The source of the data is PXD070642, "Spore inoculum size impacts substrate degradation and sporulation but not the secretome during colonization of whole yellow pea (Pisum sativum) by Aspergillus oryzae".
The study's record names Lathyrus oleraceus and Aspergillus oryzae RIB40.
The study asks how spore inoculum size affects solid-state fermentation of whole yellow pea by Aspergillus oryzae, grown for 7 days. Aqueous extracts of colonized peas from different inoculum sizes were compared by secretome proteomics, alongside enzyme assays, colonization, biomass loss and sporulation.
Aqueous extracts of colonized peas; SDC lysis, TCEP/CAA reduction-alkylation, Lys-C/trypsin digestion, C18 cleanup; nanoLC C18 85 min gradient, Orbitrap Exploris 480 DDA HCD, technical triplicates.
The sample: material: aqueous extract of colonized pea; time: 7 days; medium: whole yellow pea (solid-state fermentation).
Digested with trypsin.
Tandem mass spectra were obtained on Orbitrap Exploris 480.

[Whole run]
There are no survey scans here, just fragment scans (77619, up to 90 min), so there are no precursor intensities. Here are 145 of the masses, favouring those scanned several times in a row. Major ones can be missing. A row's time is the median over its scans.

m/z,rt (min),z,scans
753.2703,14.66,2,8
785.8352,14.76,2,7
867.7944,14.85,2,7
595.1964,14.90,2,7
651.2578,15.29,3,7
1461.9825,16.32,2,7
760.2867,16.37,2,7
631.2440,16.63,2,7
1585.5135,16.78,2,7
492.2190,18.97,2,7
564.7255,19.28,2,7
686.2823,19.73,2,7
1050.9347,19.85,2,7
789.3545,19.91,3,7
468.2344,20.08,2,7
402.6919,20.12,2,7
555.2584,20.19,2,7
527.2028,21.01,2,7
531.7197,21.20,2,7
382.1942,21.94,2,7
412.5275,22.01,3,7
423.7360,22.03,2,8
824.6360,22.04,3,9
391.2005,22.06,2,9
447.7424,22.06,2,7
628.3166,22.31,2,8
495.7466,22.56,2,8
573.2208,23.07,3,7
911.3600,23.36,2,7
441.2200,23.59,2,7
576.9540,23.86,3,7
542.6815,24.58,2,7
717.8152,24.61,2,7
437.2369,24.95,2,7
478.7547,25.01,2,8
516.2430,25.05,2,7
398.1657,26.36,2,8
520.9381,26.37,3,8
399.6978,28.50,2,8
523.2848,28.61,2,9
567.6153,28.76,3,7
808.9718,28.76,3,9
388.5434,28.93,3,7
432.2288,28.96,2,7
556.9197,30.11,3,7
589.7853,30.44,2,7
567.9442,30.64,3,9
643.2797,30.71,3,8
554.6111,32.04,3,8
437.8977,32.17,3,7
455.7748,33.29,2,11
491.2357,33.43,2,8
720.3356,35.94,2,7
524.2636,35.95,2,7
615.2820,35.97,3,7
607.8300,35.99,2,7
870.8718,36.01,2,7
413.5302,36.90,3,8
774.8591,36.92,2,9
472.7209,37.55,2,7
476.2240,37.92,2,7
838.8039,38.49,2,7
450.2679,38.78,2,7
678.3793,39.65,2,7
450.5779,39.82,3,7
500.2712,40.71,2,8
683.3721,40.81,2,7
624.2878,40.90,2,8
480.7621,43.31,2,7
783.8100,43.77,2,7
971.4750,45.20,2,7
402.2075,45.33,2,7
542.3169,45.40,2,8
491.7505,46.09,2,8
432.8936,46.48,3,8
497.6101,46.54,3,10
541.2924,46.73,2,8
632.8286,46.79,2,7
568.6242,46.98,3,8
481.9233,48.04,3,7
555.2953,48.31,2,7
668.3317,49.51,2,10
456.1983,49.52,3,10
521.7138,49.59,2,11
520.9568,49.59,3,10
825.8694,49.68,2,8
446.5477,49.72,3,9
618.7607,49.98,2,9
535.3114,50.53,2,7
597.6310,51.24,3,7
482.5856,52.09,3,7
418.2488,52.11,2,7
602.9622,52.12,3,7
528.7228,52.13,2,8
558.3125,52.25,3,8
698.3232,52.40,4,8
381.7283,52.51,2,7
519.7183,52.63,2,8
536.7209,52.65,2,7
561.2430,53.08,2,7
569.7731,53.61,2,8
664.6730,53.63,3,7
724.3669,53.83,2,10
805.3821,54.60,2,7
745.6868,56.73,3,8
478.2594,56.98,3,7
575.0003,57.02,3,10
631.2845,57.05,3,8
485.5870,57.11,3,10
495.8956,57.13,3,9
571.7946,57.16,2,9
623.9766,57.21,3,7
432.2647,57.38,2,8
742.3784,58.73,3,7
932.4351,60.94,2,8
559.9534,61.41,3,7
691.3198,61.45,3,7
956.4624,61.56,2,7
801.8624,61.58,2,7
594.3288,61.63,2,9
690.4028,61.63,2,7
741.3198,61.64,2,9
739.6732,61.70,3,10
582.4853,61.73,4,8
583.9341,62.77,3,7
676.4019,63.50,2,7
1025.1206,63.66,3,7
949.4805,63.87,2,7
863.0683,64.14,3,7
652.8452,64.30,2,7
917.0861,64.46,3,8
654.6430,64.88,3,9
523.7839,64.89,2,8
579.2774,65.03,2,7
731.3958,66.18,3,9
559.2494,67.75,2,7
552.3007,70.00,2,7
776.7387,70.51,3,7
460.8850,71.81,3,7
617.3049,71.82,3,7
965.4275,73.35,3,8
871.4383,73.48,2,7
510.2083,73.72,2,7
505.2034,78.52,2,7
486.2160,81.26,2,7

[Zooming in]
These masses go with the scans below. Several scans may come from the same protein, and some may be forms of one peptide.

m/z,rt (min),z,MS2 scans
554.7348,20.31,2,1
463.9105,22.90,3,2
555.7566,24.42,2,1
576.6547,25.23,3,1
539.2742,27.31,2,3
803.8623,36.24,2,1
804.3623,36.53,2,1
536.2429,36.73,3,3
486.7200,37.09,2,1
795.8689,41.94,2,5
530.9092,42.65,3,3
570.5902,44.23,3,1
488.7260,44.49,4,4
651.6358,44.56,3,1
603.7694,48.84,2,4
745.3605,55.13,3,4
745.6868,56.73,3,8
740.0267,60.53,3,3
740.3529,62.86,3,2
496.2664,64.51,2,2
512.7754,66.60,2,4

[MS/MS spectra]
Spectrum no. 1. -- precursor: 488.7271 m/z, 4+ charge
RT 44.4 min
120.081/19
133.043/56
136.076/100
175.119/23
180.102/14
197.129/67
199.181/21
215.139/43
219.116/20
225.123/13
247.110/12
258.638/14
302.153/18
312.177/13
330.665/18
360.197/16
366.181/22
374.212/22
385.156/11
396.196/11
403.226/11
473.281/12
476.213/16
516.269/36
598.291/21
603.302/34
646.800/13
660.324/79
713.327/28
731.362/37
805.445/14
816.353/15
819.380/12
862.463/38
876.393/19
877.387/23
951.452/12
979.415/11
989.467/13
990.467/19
Fragment ions: 175.119 (y1), 312.177 (y2), 516.269 (y4), 258.638 (y4^2+), 603.302 (y5), 302.153 (y5^2+), 660.324 (y6), 330.665 (y6^2+), 731.362 (y7), 366.181 (y7^2+), 951.452 (y9), 646.800 (b12^2+), 877.387 (y8-NH3), 225.123 (b2-H2O), 385.156 (b3-H2O), 215.139 (a2), 120.081 (F immonium), 133.043 (C(cam) immonium), 136.076 (Y immonium)
Sequences that fit:
1. ELC(cam)TGVHGFGYAGSGFHR (prob. 90%)

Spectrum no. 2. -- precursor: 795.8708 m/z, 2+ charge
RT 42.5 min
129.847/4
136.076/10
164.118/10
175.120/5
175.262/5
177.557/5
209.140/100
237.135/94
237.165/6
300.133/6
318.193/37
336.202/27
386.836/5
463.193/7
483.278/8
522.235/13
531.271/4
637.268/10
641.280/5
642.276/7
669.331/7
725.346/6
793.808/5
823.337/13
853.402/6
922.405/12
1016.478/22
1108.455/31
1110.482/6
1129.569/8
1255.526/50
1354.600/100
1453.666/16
Fragment ions: 175.120 (y1), 522.235 (y4), 637.268 (y5), 823.337 (y7), 922.405 (y8), 1108.455 (y10), 1255.526 (y11), 1354.600 (y12), 1453.666 (y13), 237.135 (b2), 336.202 (b3), 483.278 (b4), 669.331 (b6), 318.193 (b3-H2O), 209.140 (a2)
Sequences that fit:
1. HVVFGEVADDESMR (prob. 90%)

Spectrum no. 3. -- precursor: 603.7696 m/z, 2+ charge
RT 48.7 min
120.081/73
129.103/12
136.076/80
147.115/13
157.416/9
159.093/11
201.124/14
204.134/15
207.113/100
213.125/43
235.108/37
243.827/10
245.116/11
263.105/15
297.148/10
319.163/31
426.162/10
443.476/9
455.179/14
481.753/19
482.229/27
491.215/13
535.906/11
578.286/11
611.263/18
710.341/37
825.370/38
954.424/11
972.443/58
Fragment ions: 147.115 (y1), 204.134 (y2), 319.163 (y3), 482.229 (y4), 611.263 (y5), 710.341 (y6), 825.370 (y7), 972.443 (y8), 235.108 (b2), 129.103 (y1-H2O), 954.424 (y8-H2O), 207.113 (a2), 263.105 (int. FD), 491.215 (int. FDVE), 120.081 (F immonium), 136.076 (Y immonium)
Sequences that fit:
1. AYFDVEYDGK (prob. 99%)

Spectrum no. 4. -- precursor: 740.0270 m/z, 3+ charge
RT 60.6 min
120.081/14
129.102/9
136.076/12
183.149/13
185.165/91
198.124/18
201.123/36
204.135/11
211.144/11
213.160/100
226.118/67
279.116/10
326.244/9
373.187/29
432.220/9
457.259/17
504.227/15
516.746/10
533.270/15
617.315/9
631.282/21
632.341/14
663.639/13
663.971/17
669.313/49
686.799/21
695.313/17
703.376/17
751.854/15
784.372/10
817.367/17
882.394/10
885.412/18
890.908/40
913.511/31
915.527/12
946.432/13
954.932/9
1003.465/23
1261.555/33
Fragment ions: 204.135 (y2), 533.270 (y6), 784.372 (y8), 885.412 (y9), 516.746 (y10^2+), 1261.555 (y13), 631.282 (y13^2+), 695.313 (y14^2+), 751.854 (y15^2+), 817.367 (y16^2+), 890.908 (y17^2+), 954.932 (y18^2+), 1003.465 (y19^2+), 669.313 (y19^3+), 213.160 (b2), 129.102 (y1-H2O), 686.799 (y14-NH3^2+), 882.394 (y17-NH3^2+), 946.432 (y18-NH3^2+), 185.165 (a2), 183.149 (int. IP-CO), 198.124 (int. PQ-CO), 211.144 (int. IP), 226.118 (int. PQ), 279.116 (int. FM), 373.187 (int. PQF), 504.227 (int. PQFM), 617.315 (int. PQFML), 120.081 (F immonium)
Sequences that fit:
1. VIPQFMLQGGDFTNHNGTGGK (prob. 99%)

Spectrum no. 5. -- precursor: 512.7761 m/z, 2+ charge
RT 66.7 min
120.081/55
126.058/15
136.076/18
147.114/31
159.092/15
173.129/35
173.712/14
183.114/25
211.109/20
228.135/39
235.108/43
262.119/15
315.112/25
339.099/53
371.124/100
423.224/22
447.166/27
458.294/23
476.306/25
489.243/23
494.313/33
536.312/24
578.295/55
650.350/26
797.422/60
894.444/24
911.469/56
Fragment ions: 147.114 (y1), 423.224 (y3), 536.312 (y4), 650.350 (y5), 797.422 (y6), 911.469 (y7), 228.135 (b2), 489.243 (b4), 894.444 (y7-NH3), 211.109 (b2-NH3), 262.119 (int. NF), 120.081 (F immonium)
Sequences that fit:
1. INFNLFEK (prob. 99%)

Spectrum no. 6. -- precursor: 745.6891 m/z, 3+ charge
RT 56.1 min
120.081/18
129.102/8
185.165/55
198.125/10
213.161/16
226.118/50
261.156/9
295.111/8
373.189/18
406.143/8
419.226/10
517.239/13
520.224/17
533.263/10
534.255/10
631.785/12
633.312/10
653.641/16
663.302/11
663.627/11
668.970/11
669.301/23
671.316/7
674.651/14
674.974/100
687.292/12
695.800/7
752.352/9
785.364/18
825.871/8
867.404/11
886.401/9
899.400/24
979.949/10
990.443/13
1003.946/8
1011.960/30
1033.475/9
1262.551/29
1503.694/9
Relative to scan 4, this peptide measures about 16.99 Da heavier. Recurring here: scan 4's b2. Shifted by that mass, divided by the ion's charge: that scan's y16^2+ to 825.871, y17^2+ to 899.400, y19^2+ to 1011.960, y19^3+ to 674.974.
Fragment ions: 261.156 (y3), 419.226 (y5), 534.255 (y6), 671.316 (y7), 785.364 (y8), 886.401 (y9), 1033.475 (y10), 517.239 (y10^2+), 1262.551 (y13), 631.785 (y13^2+), 695.800 (y14^2+), 1503.694 (y15), 752.352 (y15^2+), 825.871 (y16^2+), 899.400 (y17^2+), 1011.960 (y19^2+), 674.974 (y19^3+), 213.161 (b2), 129.102 (y1-H2O), 687.292 (y14-NH3^2+), 867.404 (y17-CH4SO^2+), 185.165 (a2), 198.125 (int. PQ-CO), 226.118 (int. PQ), 295.111 (int. FM(ox)), 373.189 (int. PQF), 520.224 (int. PQFM(ox)), 633.312 (int. PQFM(ox)L), 120.081 (F immonium)
Sequences that fit:
1. VIPQFM(ox)LQGGDFTNHN(deam)GTGGK (prob. 98%)

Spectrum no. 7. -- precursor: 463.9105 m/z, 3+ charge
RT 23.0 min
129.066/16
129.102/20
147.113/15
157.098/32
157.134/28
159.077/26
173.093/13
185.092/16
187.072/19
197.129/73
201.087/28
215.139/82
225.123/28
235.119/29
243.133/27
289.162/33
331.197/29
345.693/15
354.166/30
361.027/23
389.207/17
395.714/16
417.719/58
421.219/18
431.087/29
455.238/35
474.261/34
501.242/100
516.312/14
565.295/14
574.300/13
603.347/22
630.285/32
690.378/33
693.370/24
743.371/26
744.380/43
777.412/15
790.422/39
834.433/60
Fragment ions: 147.113 (y1), 331.197 (y3), 516.312 (y5), 603.347 (y6), 690.378 (y7), 345.693 (y7^2+), 777.412 (y8), 389.207 (y8^2+), 834.433 (y9), 417.719 (y9^2+), 474.261 (y10^2+), 574.300 (y12^2+), 243.133 (b2), 129.102 (y1-H2O), 157.098 (y3-H2O^2+), 565.295 (y12-H2O^2+), 225.123 (b2-H2O), 354.166 (b3-H2O), 215.139 (a2), 173.093 (int. EA-CO), 185.092 (int. PS), 201.087 (int. EA)
Sequences that fit:
1. EIEALGSSSGKPSK (prob. 99%)

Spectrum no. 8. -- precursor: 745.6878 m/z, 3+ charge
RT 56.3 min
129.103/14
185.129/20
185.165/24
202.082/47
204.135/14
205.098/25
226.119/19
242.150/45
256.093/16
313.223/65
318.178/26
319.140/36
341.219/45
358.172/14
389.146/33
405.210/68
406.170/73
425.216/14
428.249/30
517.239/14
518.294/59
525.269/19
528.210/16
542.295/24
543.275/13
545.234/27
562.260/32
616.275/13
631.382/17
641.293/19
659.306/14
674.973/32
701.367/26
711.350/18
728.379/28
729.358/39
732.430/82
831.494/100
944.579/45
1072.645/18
Fragment ions: 204.135 (y2), 517.239 (y10^2+), 674.973 (y19^3+), 129.103 (y1-H2O), 185.165 (a2)
Sequences that fit:
1. VIPQFM(ox)LQGGDFTNHN(deam)GTGGK (prob. 25%)
2. VIPQFM(ox)LQGGDFTN(deam)HNGTGGK (prob. 5%)
3. other (prob. 70%)
Too few site-determining ions to place the modification firmly.

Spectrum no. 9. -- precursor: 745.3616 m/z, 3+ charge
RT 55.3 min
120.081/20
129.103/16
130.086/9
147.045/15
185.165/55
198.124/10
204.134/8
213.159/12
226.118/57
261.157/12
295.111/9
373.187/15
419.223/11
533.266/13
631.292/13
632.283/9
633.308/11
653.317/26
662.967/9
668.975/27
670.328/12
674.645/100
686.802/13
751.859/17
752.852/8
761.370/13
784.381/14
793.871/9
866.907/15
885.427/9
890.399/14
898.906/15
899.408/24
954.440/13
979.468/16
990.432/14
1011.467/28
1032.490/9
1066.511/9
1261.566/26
Against scan 6, the neutral mass is about 0.98 Da lighter. Shared peaks include scan 6's b2, y3 and y5. Moved by the same mass: that scan's y6 to 533.266, y7 to 670.328, y8 to 784.381, y9 to 885.427, y10 to 1032.490.
Fragment ions: 204.134 (y2), 261.157 (y3), 419.223 (y5), 533.266 (y6), 670.328 (y7), 784.381 (y8), 885.427 (y9), 1032.490 (y10), 1261.566 (y13), 631.292 (y13^2+), 751.859 (y15^2+), 898.906 (y17^2+), 1011.467 (y19^2+), 674.645 (y19^3+), 213.159 (b2), 129.103 (y1-H2O), 130.086 (y1-NH3), 686.802 (y14-NH3^2+), 866.907 (y17-CH4SO^2+), 890.399 (y17-NH3^2+), 954.440 (y18-NH3^2+), 979.468 (y19-CH4SO^2+), 899.408 (b16-H2O^2+), 185.165 (a2), 198.124 (int. PQ-CO), 226.118 (int. PQ), 295.111 (int. FM(ox)), 373.187 (int. PQF), 633.308 (int. PQFM(ox)L), 761.370 (int. PQFM(ox)LQ), 120.081 (F immonium)
Sequences that fit:
1. VIPQFM(ox)LQGGDFTNHNGTGGK (prob. 99%)

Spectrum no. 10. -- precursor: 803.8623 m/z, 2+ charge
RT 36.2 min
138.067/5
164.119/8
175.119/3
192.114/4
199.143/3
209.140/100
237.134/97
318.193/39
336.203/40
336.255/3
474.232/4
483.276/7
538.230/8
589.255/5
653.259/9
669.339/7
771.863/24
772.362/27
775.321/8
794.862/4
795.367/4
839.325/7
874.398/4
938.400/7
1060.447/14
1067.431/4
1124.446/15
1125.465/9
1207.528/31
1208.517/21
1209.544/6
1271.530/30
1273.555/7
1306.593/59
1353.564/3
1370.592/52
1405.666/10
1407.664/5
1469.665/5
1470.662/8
Compared with scan 2, the neutral mass is about 15.98 Da heavier. The peaks in common include that scan's b2, b3, b4, b6 and y1. Moved by the same mass: scan 2's y4 to 538.230, y5 to 653.259, y7 to 839.325, y8 to 938.400, y10 to 1124.446.
Fragment ions: 175.119 (y1), 538.230 (y4), 653.259 (y5), 839.325 (y7), 938.400 (y8), 1067.431 (y9), 1124.446 (y10), 1271.530 (y11), 1370.592 (y12), 1469.665 (y13), 237.134 (b2), 336.203 (b3), 483.276 (b4), 669.339 (b6), 474.232 (y4-CH4SO), 775.321 (y7-CH4SO), 874.398 (y8-CH4SO), 1207.528 (y11-CH4SO), 1306.593 (y12-CH4SO), 1353.564 (y12-NH3), 1405.666 (y13-CH4SO), 318.193 (b3-H2O), 209.140 (a2), 771.863 (precursor-CH4SO^2+), 794.862 (precursor-H2O^2+), 199.143 (int. VV), 772.362 (precursor-CH4SO^2+ 13C), 795.367 (precursor-H2O^2+ 13C), 1470.662 (y13 13C)
Sequences that fit:
1. HVVFGEVADDESM(ox)R (prob. 99%)

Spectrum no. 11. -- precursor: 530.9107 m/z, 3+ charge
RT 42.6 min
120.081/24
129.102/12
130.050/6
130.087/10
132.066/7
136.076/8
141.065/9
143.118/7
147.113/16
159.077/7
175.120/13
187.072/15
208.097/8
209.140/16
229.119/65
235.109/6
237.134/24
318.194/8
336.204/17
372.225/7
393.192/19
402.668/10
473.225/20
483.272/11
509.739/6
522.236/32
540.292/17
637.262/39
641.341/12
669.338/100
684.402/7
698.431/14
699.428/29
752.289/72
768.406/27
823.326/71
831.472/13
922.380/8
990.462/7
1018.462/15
Same neutral mass as scan 2, in a different charge state and at about the same time. Shared peaks include that scan's b2, b3, b4, b6, y1, y4, y5 and y7.
Fragment ions: 175.120 (y1), 393.192 (y3), 522.236 (y4), 637.262 (y5), 752.289 (y6), 823.326 (y7), 237.134 (b2), 336.204 (b3), 483.272 (b4), 540.292 (b5), 669.338 (b6), 768.406 (b7), 318.194 (b3-H2O), 209.140 (a2), 641.341 (a6), 159.077 (int. GE-CO), 187.072 (int. GE), 229.119 (int. EV), 120.081 (F immonium)
Sequences that fit:
1. HVVFGEVADDESMR (prob. 99%)

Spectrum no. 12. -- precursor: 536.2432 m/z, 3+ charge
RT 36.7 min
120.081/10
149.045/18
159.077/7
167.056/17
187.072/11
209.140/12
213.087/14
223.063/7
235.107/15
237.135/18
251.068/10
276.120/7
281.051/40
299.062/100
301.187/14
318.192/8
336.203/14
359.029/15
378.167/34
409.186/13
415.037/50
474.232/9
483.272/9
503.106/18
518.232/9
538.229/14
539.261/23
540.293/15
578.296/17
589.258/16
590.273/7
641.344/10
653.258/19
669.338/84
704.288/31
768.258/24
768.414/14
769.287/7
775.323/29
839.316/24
The same neutral mass as scan 10, at another charge and at about the same time. Shared peaks include that scan's b2, b3, b4, b6, y4, y5 and y7.
Fragment ions: 409.186 (y3), 538.229 (y4), 653.258 (y5), 839.316 (y7), 237.135 (b2), 336.203 (b3), 483.272 (b4), 540.293 (b5), 669.338 (b6), 474.232 (y4-CH4SO), 589.258 (y5-CH4SO), 704.288 (y6-CH4SO), 775.323 (y7-CH4SO), 318.192 (b3-H2O), 209.140 (a2), 641.344 (a6), 120.081 (F immonium)
Sequences that fit:
1. HVVFGEVADDESM(ox)R (prob. 99%)

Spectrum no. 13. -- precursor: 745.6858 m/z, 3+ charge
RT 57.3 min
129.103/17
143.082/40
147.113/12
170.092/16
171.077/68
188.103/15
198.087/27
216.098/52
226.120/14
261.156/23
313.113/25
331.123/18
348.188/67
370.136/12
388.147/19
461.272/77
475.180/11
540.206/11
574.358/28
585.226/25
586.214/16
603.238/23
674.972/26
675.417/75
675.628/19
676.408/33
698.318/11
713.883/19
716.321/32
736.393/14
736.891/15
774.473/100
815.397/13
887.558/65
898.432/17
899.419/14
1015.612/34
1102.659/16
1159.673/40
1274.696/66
Fragment ions: no ion series assigned
Sequences that fit: no reliable match

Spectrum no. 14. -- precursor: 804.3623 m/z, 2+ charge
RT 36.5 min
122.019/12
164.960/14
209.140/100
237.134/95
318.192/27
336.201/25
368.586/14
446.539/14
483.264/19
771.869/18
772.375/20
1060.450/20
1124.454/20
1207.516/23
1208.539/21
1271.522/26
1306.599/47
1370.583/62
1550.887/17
Fragment ions: 1124.454 (y10), 1271.522 (y11), 1370.583 (y12), 237.134 (b2), 336.201 (b3), 483.264 (b4), 1060.450 (y10-CH4SO), 1207.516 (y11-CH4SO), 318.192 (b3-H2O), 209.140 (a2)
Sequences that fit:
1. HVVFGEVADDESM(ox)R isolated at M+1 (prob. 60%)
2. other (prob. 40%)

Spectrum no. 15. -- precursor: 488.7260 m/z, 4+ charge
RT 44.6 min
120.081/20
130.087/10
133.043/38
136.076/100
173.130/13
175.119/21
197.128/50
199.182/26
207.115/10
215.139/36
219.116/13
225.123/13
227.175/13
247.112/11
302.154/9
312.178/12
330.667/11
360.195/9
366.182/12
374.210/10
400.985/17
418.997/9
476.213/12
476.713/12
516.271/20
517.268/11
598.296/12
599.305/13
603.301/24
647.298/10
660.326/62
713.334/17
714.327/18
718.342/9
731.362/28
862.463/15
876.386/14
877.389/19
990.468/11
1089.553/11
The same precursor as scan 1 and at about the same time. Shared peaks include scan 1's y2, y4, y5, y5^2+, y6, y6^2+, y7 and y7^2+.
Fragment ions: 175.119 (y1), 312.178 (y2), 516.271 (y4), 603.301 (y5), 302.154 (y5^2+), 660.326 (y6), 330.667 (y6^2+), 731.362 (y7), 366.182 (y7^2+), 714.327 (y7-NH3), 877.389 (y8-NH3), 225.123 (b2-H2O), 215.139 (a2), 120.081 (F immonium), 133.043 (C(cam) immonium), 136.076 (Y immonium)
Sequences that fit:
1. ELC(cam)TGVHGFGYAGSGFHR (prob. 90%)

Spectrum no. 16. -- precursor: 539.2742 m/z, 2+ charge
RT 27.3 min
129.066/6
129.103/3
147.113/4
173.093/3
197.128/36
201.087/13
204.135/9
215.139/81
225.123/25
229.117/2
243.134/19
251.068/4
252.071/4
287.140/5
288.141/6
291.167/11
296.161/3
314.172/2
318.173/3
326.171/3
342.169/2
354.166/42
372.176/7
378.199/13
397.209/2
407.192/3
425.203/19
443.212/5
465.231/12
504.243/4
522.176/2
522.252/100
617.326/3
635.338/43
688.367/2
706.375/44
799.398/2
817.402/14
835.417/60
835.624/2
Relative to scan 7, the neutral mass is about 312.18 Da lighter. The peaks in common include scan 7's b2 and y1. Shifted by that mass: scan 7's y5 to 204.135 (y2 here), y6 to 291.167 (y3 here), y7 to 378.199 (y4 here), y8 to 465.231 (y5 here), y9 to 522.252 (y6 here).
Fragment ions: 147.113 (y1), 204.135 (y2), 291.167 (y3), 378.199 (y4), 465.231 (y5), 522.252 (y6), 635.338 (y7), 318.173 (y7^2+), 706.375 (y8), 835.417 (y9), 243.134 (b2), 372.176 (b3), 443.212 (b4), 129.103 (y1-H2O), 504.243 (y6-H2O), 617.326 (y7-H2O), 688.367 (y8-H2O), 817.402 (y9-H2O), 225.123 (b2-H2O), 354.166 (b3-H2O), 425.203 (b4-H2O), 215.139 (a2), 173.093 (int. EA-CO), 201.087 (int. EA), 296.161 (int. IEA-H2O), 314.172 (int. IEA)
Sequences that fit:
1. EIEALGSSSGK (prob. 99%)

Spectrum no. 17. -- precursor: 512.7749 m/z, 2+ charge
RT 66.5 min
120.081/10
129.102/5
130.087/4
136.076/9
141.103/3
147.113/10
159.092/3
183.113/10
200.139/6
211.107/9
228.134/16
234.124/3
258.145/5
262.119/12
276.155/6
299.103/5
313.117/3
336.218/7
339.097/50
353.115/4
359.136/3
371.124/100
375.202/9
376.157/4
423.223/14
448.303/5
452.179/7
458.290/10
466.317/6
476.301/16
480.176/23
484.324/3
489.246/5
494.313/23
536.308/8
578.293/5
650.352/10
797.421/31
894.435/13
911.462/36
Same precursor as scan 5 and at about the same time. Recurring here: that scan's b2, b4, y1, y3, y4, y5, y6 and y7.
Fragment ions: 147.113 (y1), 276.155 (y2), 423.223 (y3), 536.308 (y4), 650.352 (y5), 797.421 (y6), 911.462 (y7), 228.134 (b2), 375.202 (b3), 489.246 (b4), 129.102 (y1-H2O), 130.087 (y1-NH3), 258.145 (y2-H2O), 894.435 (y7-NH3), 211.107 (b2-NH3), 200.139 (a2), 120.081 (F immonium)
Sequences that fit:
1. INFNLFEK (prob. 99%)

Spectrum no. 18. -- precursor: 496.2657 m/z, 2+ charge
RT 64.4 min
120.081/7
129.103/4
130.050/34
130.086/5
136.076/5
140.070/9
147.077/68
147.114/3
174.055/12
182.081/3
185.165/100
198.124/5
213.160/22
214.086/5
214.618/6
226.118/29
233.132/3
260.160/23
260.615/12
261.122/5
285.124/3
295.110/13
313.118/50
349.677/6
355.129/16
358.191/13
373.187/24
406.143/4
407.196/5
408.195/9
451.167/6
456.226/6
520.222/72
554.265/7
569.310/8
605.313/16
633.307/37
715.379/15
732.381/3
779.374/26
Fragment ions: 147.077 (y1), 260.160 (y2), 407.196 (y3), 554.265 (y4), 779.374 (y6), 213.160 (b2), 732.381 (b6), 130.050 (y1-NH3), 715.379 (y6-CH4SO), 185.165 (a2), 198.124 (int. PQ-CO), 226.118 (int. PQ), 295.110 (int. FM(ox)), 373.187 (int. PQF), 408.195 (int. FM(ox)L), 520.222 (int. PQFM(ox)), 633.307 (int. PQFM(ox)L), 120.081 (F immonium)
Sequences that fit:
1. VIPQFM(ox)LQ (prob. 99%)

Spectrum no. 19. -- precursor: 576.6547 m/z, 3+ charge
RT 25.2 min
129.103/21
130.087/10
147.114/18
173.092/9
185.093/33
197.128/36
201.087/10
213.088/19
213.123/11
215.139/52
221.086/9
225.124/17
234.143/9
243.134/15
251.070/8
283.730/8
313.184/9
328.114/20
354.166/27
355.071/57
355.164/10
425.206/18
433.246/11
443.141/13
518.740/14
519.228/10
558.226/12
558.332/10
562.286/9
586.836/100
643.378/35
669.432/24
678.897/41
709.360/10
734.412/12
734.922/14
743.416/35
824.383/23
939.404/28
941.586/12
Compared with scan 7, the neutral mass is about 338.23 Da heavier. The peaks in common include that scan's b2 and y1. Shifted by that mass, divided by the ion's charge: scan 7's y3 to 669.432 (y6 here), y6 to 941.586 (y9 here), y8^2+ to 558.332 (y11^2+ here), y9^2+ to 586.836 (y12^2+ here), y10^2+ to 643.378 (y13^2+ here).
Fragment ions: 147.114 (y1), 669.432 (y6), 941.586 (y9), 558.332 (y11^2+), 586.836 (y12^2+), 643.378 (y13^2+), 678.897 (y14^2+), 743.416 (y15^2+), 243.134 (b2), 129.103 (y1-H2O), 130.087 (y1-NH3), 734.412 (y15-H2O^2+), 225.124 (b2-H2O), 354.166 (b3-H2O), 425.206 (b4-H2O), 215.139 (a2), 173.092 (int. EA-CO), 185.093 (int. PS), 201.087 (int. EA)
Sequences that fit:
1. EIEALGSSSGKPSKPIK (prob. 99%)
Probable second peptide in the scan: DPDDFEAQSK (2+, m/z 576.25): 213.088 (b2), 234.143 (y2), 328.114 (b3), 443.141 (b4), 562.286 (y5), 824.383 (y7), 939.404 (y8)

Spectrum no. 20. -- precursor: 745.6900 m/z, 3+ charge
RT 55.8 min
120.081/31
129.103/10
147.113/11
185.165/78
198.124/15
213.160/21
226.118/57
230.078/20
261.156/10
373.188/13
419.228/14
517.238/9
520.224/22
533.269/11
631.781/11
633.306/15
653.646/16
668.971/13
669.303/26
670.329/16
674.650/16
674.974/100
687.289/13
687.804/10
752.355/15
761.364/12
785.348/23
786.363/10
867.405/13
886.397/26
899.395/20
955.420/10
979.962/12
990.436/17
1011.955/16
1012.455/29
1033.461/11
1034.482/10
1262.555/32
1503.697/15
Same precursor as scan 6 and at about the same time. A modification may sit on another residue here, which would move the fragments between the two sites. The peaks in common include that scan's y10^2+, y13, y13^2+, y15, y15^2+, y17^2+, y19^2+ and y19^3+.
Fragment ions: 147.113 (y1), 261.156 (y3), 419.228 (y5), 533.269 (y6), 670.329 (y7), 785.348 (y8), 886.397 (y9), 1033.461 (y10), 517.238 (y10^2+), 1262.555 (y13), 631.781 (y13^2+), 1503.697 (y15), 752.355 (y15^2+), 899.395 (y17^2+), 1011.955 (y19^2+), 674.974 (y19^3+), 213.160 (b2), 129.103 (y1-H2O), 687.289 (y14-NH3^2+), 867.405 (y17-CH4SO^2+), 979.962 (y19-CH4SO^2+), 185.165 (a2), 198.124 (int. PQ-CO), 226.118 (int. PQ), 230.078 (int. GGD), 373.188 (int. PQF), 520.224 (int. PQFM(ox)), 633.306 (int. PQFM(ox)L), 761.364 (int. PQFM(ox)LQ), 120.081 (F immonium), 1012.455 (y19^2+ 13C)
Sequences that fit:
1. VIPQFM(ox)LQGGDFTN(deam)HNGTGGK (prob. 98%)

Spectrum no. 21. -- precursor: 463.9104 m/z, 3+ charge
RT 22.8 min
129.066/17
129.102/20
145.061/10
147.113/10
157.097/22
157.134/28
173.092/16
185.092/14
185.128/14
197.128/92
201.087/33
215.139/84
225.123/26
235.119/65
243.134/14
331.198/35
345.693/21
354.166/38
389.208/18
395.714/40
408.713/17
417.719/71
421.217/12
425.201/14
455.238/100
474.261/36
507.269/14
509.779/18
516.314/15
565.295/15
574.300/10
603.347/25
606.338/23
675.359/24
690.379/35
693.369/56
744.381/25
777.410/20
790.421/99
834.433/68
The same precursor as scan 7 and at about the same time. Shared peaks include that scan's y7, y7^2+, y8, y8^2+, y9, y9^2+, y10^2+ and y12^2+.
Fragment ions: 147.113 (y1), 331.198 (y3), 516.314 (y5), 603.347 (y6), 690.379 (y7), 345.693 (y7^2+), 777.410 (y8), 389.208 (y8^2+), 834.433 (y9), 417.719 (y9^2+), 474.261 (y10^2+), 509.779 (y11^2+), 574.300 (y12^2+), 243.134 (b2), 129.102 (y1-H2O), 157.097 (y3-H2O^2+), 408.713 (y9-H2O^2+), 565.295 (y12-H2O^2+), 225.123 (b2-H2O), 354.166 (b3-H2O), 425.201 (b4-H2O), 215.139 (a2), 145.061 (int. GS), 157.134 (int. AL-CO), 173.092 (int. EA-CO), 185.092 (int. PS), 185.128 (int. AL), 201.087 (int. EA)
Sequences that fit:
1. EIEALGSSSGKPSK (prob. 99%)

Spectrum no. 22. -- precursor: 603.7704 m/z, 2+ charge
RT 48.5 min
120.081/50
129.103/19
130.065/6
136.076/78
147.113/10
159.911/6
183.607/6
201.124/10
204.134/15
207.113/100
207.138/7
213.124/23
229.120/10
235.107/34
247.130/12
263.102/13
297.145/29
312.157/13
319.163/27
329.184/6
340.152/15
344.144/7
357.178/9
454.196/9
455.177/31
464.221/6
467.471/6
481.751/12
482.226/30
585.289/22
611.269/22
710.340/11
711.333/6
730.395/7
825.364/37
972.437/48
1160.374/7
The same precursor as scan 3 and at about the same time. Recurring here: that scan's y1, y2, y3, y4, y5, y6, y7 and y8.
Fragment ions: 147.113 (y1), 204.134 (y2), 319.163 (y3), 482.226 (y4), 611.269 (y5), 710.340 (y6), 825.364 (y7), 972.437 (y8), 235.107 (b2), 129.103 (y1-H2O), 464.221 (y4-H2O), 207.113 (a2), 201.124 (int. VE-CO), 229.120 (int. VE), 263.102 (int. FD), 344.144 (int. DVE), 120.081 (F immonium), 136.076 (Y immonium)
Sequences that fit:
1. AYFDVEYDGK (prob. 99%)

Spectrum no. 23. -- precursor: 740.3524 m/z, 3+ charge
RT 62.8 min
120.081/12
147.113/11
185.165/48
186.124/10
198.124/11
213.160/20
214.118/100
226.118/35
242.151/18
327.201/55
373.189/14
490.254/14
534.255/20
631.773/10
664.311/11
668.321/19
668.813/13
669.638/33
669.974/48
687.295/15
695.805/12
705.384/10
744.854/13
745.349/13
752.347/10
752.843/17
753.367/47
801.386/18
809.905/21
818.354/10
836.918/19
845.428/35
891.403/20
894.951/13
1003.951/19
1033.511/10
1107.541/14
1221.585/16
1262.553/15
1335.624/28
Against scan 4, the neutral mass is about 0.98 Da heavier. Recurring here: scan 4's b2. Moved by the same mass, divided by the ion's charge: that scan's y6 to 534.255, y13 to 1262.553, y13^2+ to 631.773, y14^2+ to 695.805, y15^2+ to 752.347.
Fragment ions: 147.113 (y1), 534.255 (y6), 1262.553 (y13), 631.773 (y13^2+), 695.805 (y14^2+), 752.347 (y15^2+), 891.403 (y17^2+), 1003.951 (y19^2+), 669.638 (y19^3+), 213.160 (b2), 186.124 (y2-H2O), 687.295 (y14-NH3^2+), 185.165 (a2), 373.189 (int. PQF), 120.081 (F immonium), 669.974 (y19^3+ 13C), 752.843 (y15^2+ 13C)
Sequences that fit:
1. VIPQFMLQGGDFTNHN(deam)GTGGK (prob. 80%)
2. other (prob. 20%)

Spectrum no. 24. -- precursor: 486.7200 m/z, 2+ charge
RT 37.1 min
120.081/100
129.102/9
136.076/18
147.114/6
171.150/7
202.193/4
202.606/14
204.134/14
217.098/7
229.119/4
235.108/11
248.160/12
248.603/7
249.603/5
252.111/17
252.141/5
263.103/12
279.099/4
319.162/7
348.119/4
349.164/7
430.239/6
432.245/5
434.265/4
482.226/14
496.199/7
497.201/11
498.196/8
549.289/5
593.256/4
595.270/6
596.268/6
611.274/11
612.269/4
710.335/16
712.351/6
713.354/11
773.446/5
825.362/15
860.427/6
Against scan 3, this peptide measures about 234.10 Da lighter. Recurring here: scan 3's y1, y2, y3, y4, y5, y6 and y7.
Fragment ions: 147.114 (y1), 204.134 (y2), 319.162 (y3), 482.226 (y4), 611.274 (y5), 710.335 (y6), 825.362 (y7), 263.103 (b2), 129.102 (y1-H2O), 593.256 (y5-H2O), 235.108 (a2), 229.119 (int. VE), 279.099 (int. YD), 120.081 (F immonium), 136.076 (Y immonium)
Sequences that fit:
1. FDVEYDGK (prob. 99%)

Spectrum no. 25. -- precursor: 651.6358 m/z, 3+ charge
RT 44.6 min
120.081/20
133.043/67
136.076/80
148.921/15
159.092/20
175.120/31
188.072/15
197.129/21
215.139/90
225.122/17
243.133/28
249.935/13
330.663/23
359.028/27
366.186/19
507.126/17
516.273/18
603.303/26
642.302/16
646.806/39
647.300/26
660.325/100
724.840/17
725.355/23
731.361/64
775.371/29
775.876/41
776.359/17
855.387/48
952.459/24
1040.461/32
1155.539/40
Fragment ions: 175.120 (y1), 516.273 (y4), 603.303 (y5), 660.325 (y6), 330.663 (y6^2+), 731.361 (y7), 366.186 (y7^2+), 1155.539 (y11), 646.806 (y12^2+), 724.840 (y14^2+), 775.371 (y15^2+), 855.387 (y16^2+), 243.133 (b2), 225.122 (b2-H2O), 642.302 (b6-H2O), 1040.461 (b10-H2O), 215.139 (a2), 120.081 (F immonium), 133.043 (C(cam) immonium), 136.076 (Y immonium), 775.876 (y15^2+ 13C)
Sequences that fit:
1. ELC(cam)TGVHGFGYAGSGFHR isolated at M+1 (prob. 99%)

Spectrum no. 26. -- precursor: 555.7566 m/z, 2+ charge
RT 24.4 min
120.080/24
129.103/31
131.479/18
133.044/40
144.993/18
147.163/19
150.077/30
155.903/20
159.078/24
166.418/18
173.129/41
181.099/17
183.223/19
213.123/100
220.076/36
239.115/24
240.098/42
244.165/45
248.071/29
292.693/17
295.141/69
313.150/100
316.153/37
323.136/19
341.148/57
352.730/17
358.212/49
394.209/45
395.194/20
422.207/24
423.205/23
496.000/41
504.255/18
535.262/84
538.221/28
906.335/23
Fragment ions: no ion series assigned
Sequences that fit: not identified

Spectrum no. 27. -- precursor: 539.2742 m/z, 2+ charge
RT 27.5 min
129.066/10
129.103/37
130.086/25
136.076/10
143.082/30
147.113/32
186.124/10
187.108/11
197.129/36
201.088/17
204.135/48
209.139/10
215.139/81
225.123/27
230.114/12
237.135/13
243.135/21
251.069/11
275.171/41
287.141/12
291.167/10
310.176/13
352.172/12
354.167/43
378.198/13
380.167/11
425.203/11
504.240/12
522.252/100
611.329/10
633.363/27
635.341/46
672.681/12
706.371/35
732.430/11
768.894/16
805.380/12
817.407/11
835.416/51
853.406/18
The same precursor as scan 16 and at about the same time. The peaks in common include that scan's y1, y2, y3, y4, y6, y7, y8 and y9.
Fragment ions: 147.113 (y1), 204.135 (y2), 291.167 (y3), 378.198 (y4), 522.252 (y6), 635.341 (y7), 706.371 (y8), 835.416 (y9), 243.135 (b2), 129.103 (y1-H2O), 130.086 (y1-NH3), 186.124 (y2-H2O), 187.108 (y2-NH3), 504.240 (y6-H2O), 817.407 (y9-H2O), 225.123 (b2-H2O), 354.167 (b3-H2O), 425.203 (b4-H2O), 215.139 (a2), 201.088 (int. EA)
Sequences that fit:
1. EIEALGSSSGK (prob. 99%)

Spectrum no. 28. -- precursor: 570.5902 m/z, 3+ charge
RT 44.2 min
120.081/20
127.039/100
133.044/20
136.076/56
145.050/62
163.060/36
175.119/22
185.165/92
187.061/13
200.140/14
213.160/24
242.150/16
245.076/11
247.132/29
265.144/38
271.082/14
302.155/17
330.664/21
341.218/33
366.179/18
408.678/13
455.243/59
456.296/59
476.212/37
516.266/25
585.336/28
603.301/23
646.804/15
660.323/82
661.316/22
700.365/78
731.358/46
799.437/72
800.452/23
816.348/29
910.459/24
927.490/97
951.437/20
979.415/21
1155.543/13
Compared with scan 15, the neutral mass is about 242.13 Da lighter. The peaks in common include that scan's y1, y4, y5, y5^2+, y6, y6^2+, y7 and y7^2+.
Fragment ions: 175.119 (y1), 516.266 (y4), 603.301 (y5), 302.155 (y5^2+), 660.323 (y6), 330.664 (y6^2+), 731.358 (y7), 366.179 (y7^2+), 951.437 (y9), 1155.543 (y11), 646.804 (y12^2+), 816.348 (b8), 408.678 (b8^2+), 979.415 (b9), 133.044 (a1), 120.081 (F immonium), 136.076 (Y immonium)
Sequences that fit:
1. C(cam)TGVHGFGYAGSGFHR (prob. 99%)

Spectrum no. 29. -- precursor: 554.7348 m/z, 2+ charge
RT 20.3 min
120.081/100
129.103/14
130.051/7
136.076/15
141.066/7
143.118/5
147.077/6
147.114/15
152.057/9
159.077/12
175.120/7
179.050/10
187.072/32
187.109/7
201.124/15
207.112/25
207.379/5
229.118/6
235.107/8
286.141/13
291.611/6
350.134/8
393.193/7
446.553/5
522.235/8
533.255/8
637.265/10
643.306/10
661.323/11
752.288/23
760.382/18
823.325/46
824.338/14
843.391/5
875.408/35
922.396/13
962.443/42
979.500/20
Compared with scan 11, this peptide measures about 482.26 Da lighter. Recurring here: that scan's y1, y3, y4, y5, y6 and y7.
Fragment ions: 175.120 (y1), 393.193 (y3), 522.235 (y4), 637.265 (y5), 752.288 (y6), 823.325 (y7), 922.396 (y8), 187.072 (b2), 286.141 (b3), 159.077 (a2)
Sequences that fit:
1. GEVADDESMR (prob. 99%)

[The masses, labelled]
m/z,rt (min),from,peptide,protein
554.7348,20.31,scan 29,GEVADDESMR,Peptidyl-prolyl cis-trans isomerase (Q2UJW4)
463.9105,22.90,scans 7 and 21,EIEALGSSSGKPSK,Peptidyl-prolyl cis-trans isomerase (Q2UJW4)
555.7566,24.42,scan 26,unknown,-
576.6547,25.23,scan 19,EIEALGSSSGKPSKPIK,Peptidyl-prolyl cis-trans isomerase (Q2UJW4)
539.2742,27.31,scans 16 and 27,EIEALGSSSGK,Peptidyl-prolyl cis-trans isomerase (Q2UJW4)
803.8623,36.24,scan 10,HVVFGEVADDESM(ox)R,Peptidyl-prolyl cis-trans isomerase (Q2UJW4)
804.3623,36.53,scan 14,HVVFGEVADDESM(ox)R isolated at M+1 (uncertain),"Peptidyl-prolyl cis-trans isomerase (Q2UJW4), if the peptide is right"
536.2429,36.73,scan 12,HVVFGEVADDESM(ox)R,Peptidyl-prolyl cis-trans isomerase (Q2UJW4)
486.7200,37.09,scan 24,FDVEYDGK,Peptidyl-prolyl cis-trans isomerase (Q2UJW4)
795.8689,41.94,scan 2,HVVFGEVADDESMR,Peptidyl-prolyl cis-trans isomerase (Q2UJW4)
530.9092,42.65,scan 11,HVVFGEVADDESMR,Peptidyl-prolyl cis-trans isomerase (Q2UJW4)
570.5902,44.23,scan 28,C(cam)TGVHGFGYAGSGFHR,Peptidyl-prolyl cis-trans isomerase (Q2UJW4)
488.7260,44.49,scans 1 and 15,ELC(cam)TGVHGFGYAGSGFHR,Peptidyl-prolyl cis-trans isomerase (Q2UJW4)
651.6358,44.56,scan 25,ELC(cam)TGVHGFGYAGSGFHR isolated at M+1,Peptidyl-prolyl cis-trans isomerase (Q2UJW4)
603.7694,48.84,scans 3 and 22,AYFDVEYDGK,Peptidyl-prolyl cis-trans isomerase (Q2UJW4)
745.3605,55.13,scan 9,VIPQFM(ox)LQGGDFTNHNGTGGK,Peptidyl-prolyl cis-trans isomerase (Q2UJW4)
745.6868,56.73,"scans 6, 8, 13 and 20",VIPQFM(ox)LQGGDFTNHN(deam)GTGGK,Peptidyl-prolyl cis-trans isomerase (Q2UJW4)
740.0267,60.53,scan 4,VIPQFMLQGGDFTNHNGTGGK,Peptidyl-prolyl cis-trans isomerase (Q2UJW4)
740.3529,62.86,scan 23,VIPQFMLQGGDFTNHN(deam)GTGGK (uncertain),"Peptidyl-prolyl cis-trans isomerase (Q2UJW4), if the peptide is right"
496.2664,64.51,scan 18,VIPQFM(ox)LQ,Peptidyl-prolyl cis-trans isomerase (Q2UJW4)
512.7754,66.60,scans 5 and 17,INFNLFEK,Peptidyl-prolyl cis-trans isomerase (Q2UJW4)

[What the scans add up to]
- Scans 1, 2, 3, 4, 5, 6, 7, 9, 10, 11, 12, 15, 16, 17, 18, 19, 20, 21, 22, 24, 25, 27, 28 and 29: 12 peptides of Peptidyl-prolyl cis-trans isomerase (AO090003001047, Q2UJW4). These scans cover residues 7-16, 20-27, 38-76, 126-139 and 143-159 of its 166 residues. Scans 8, 14 and 23 may belong here too.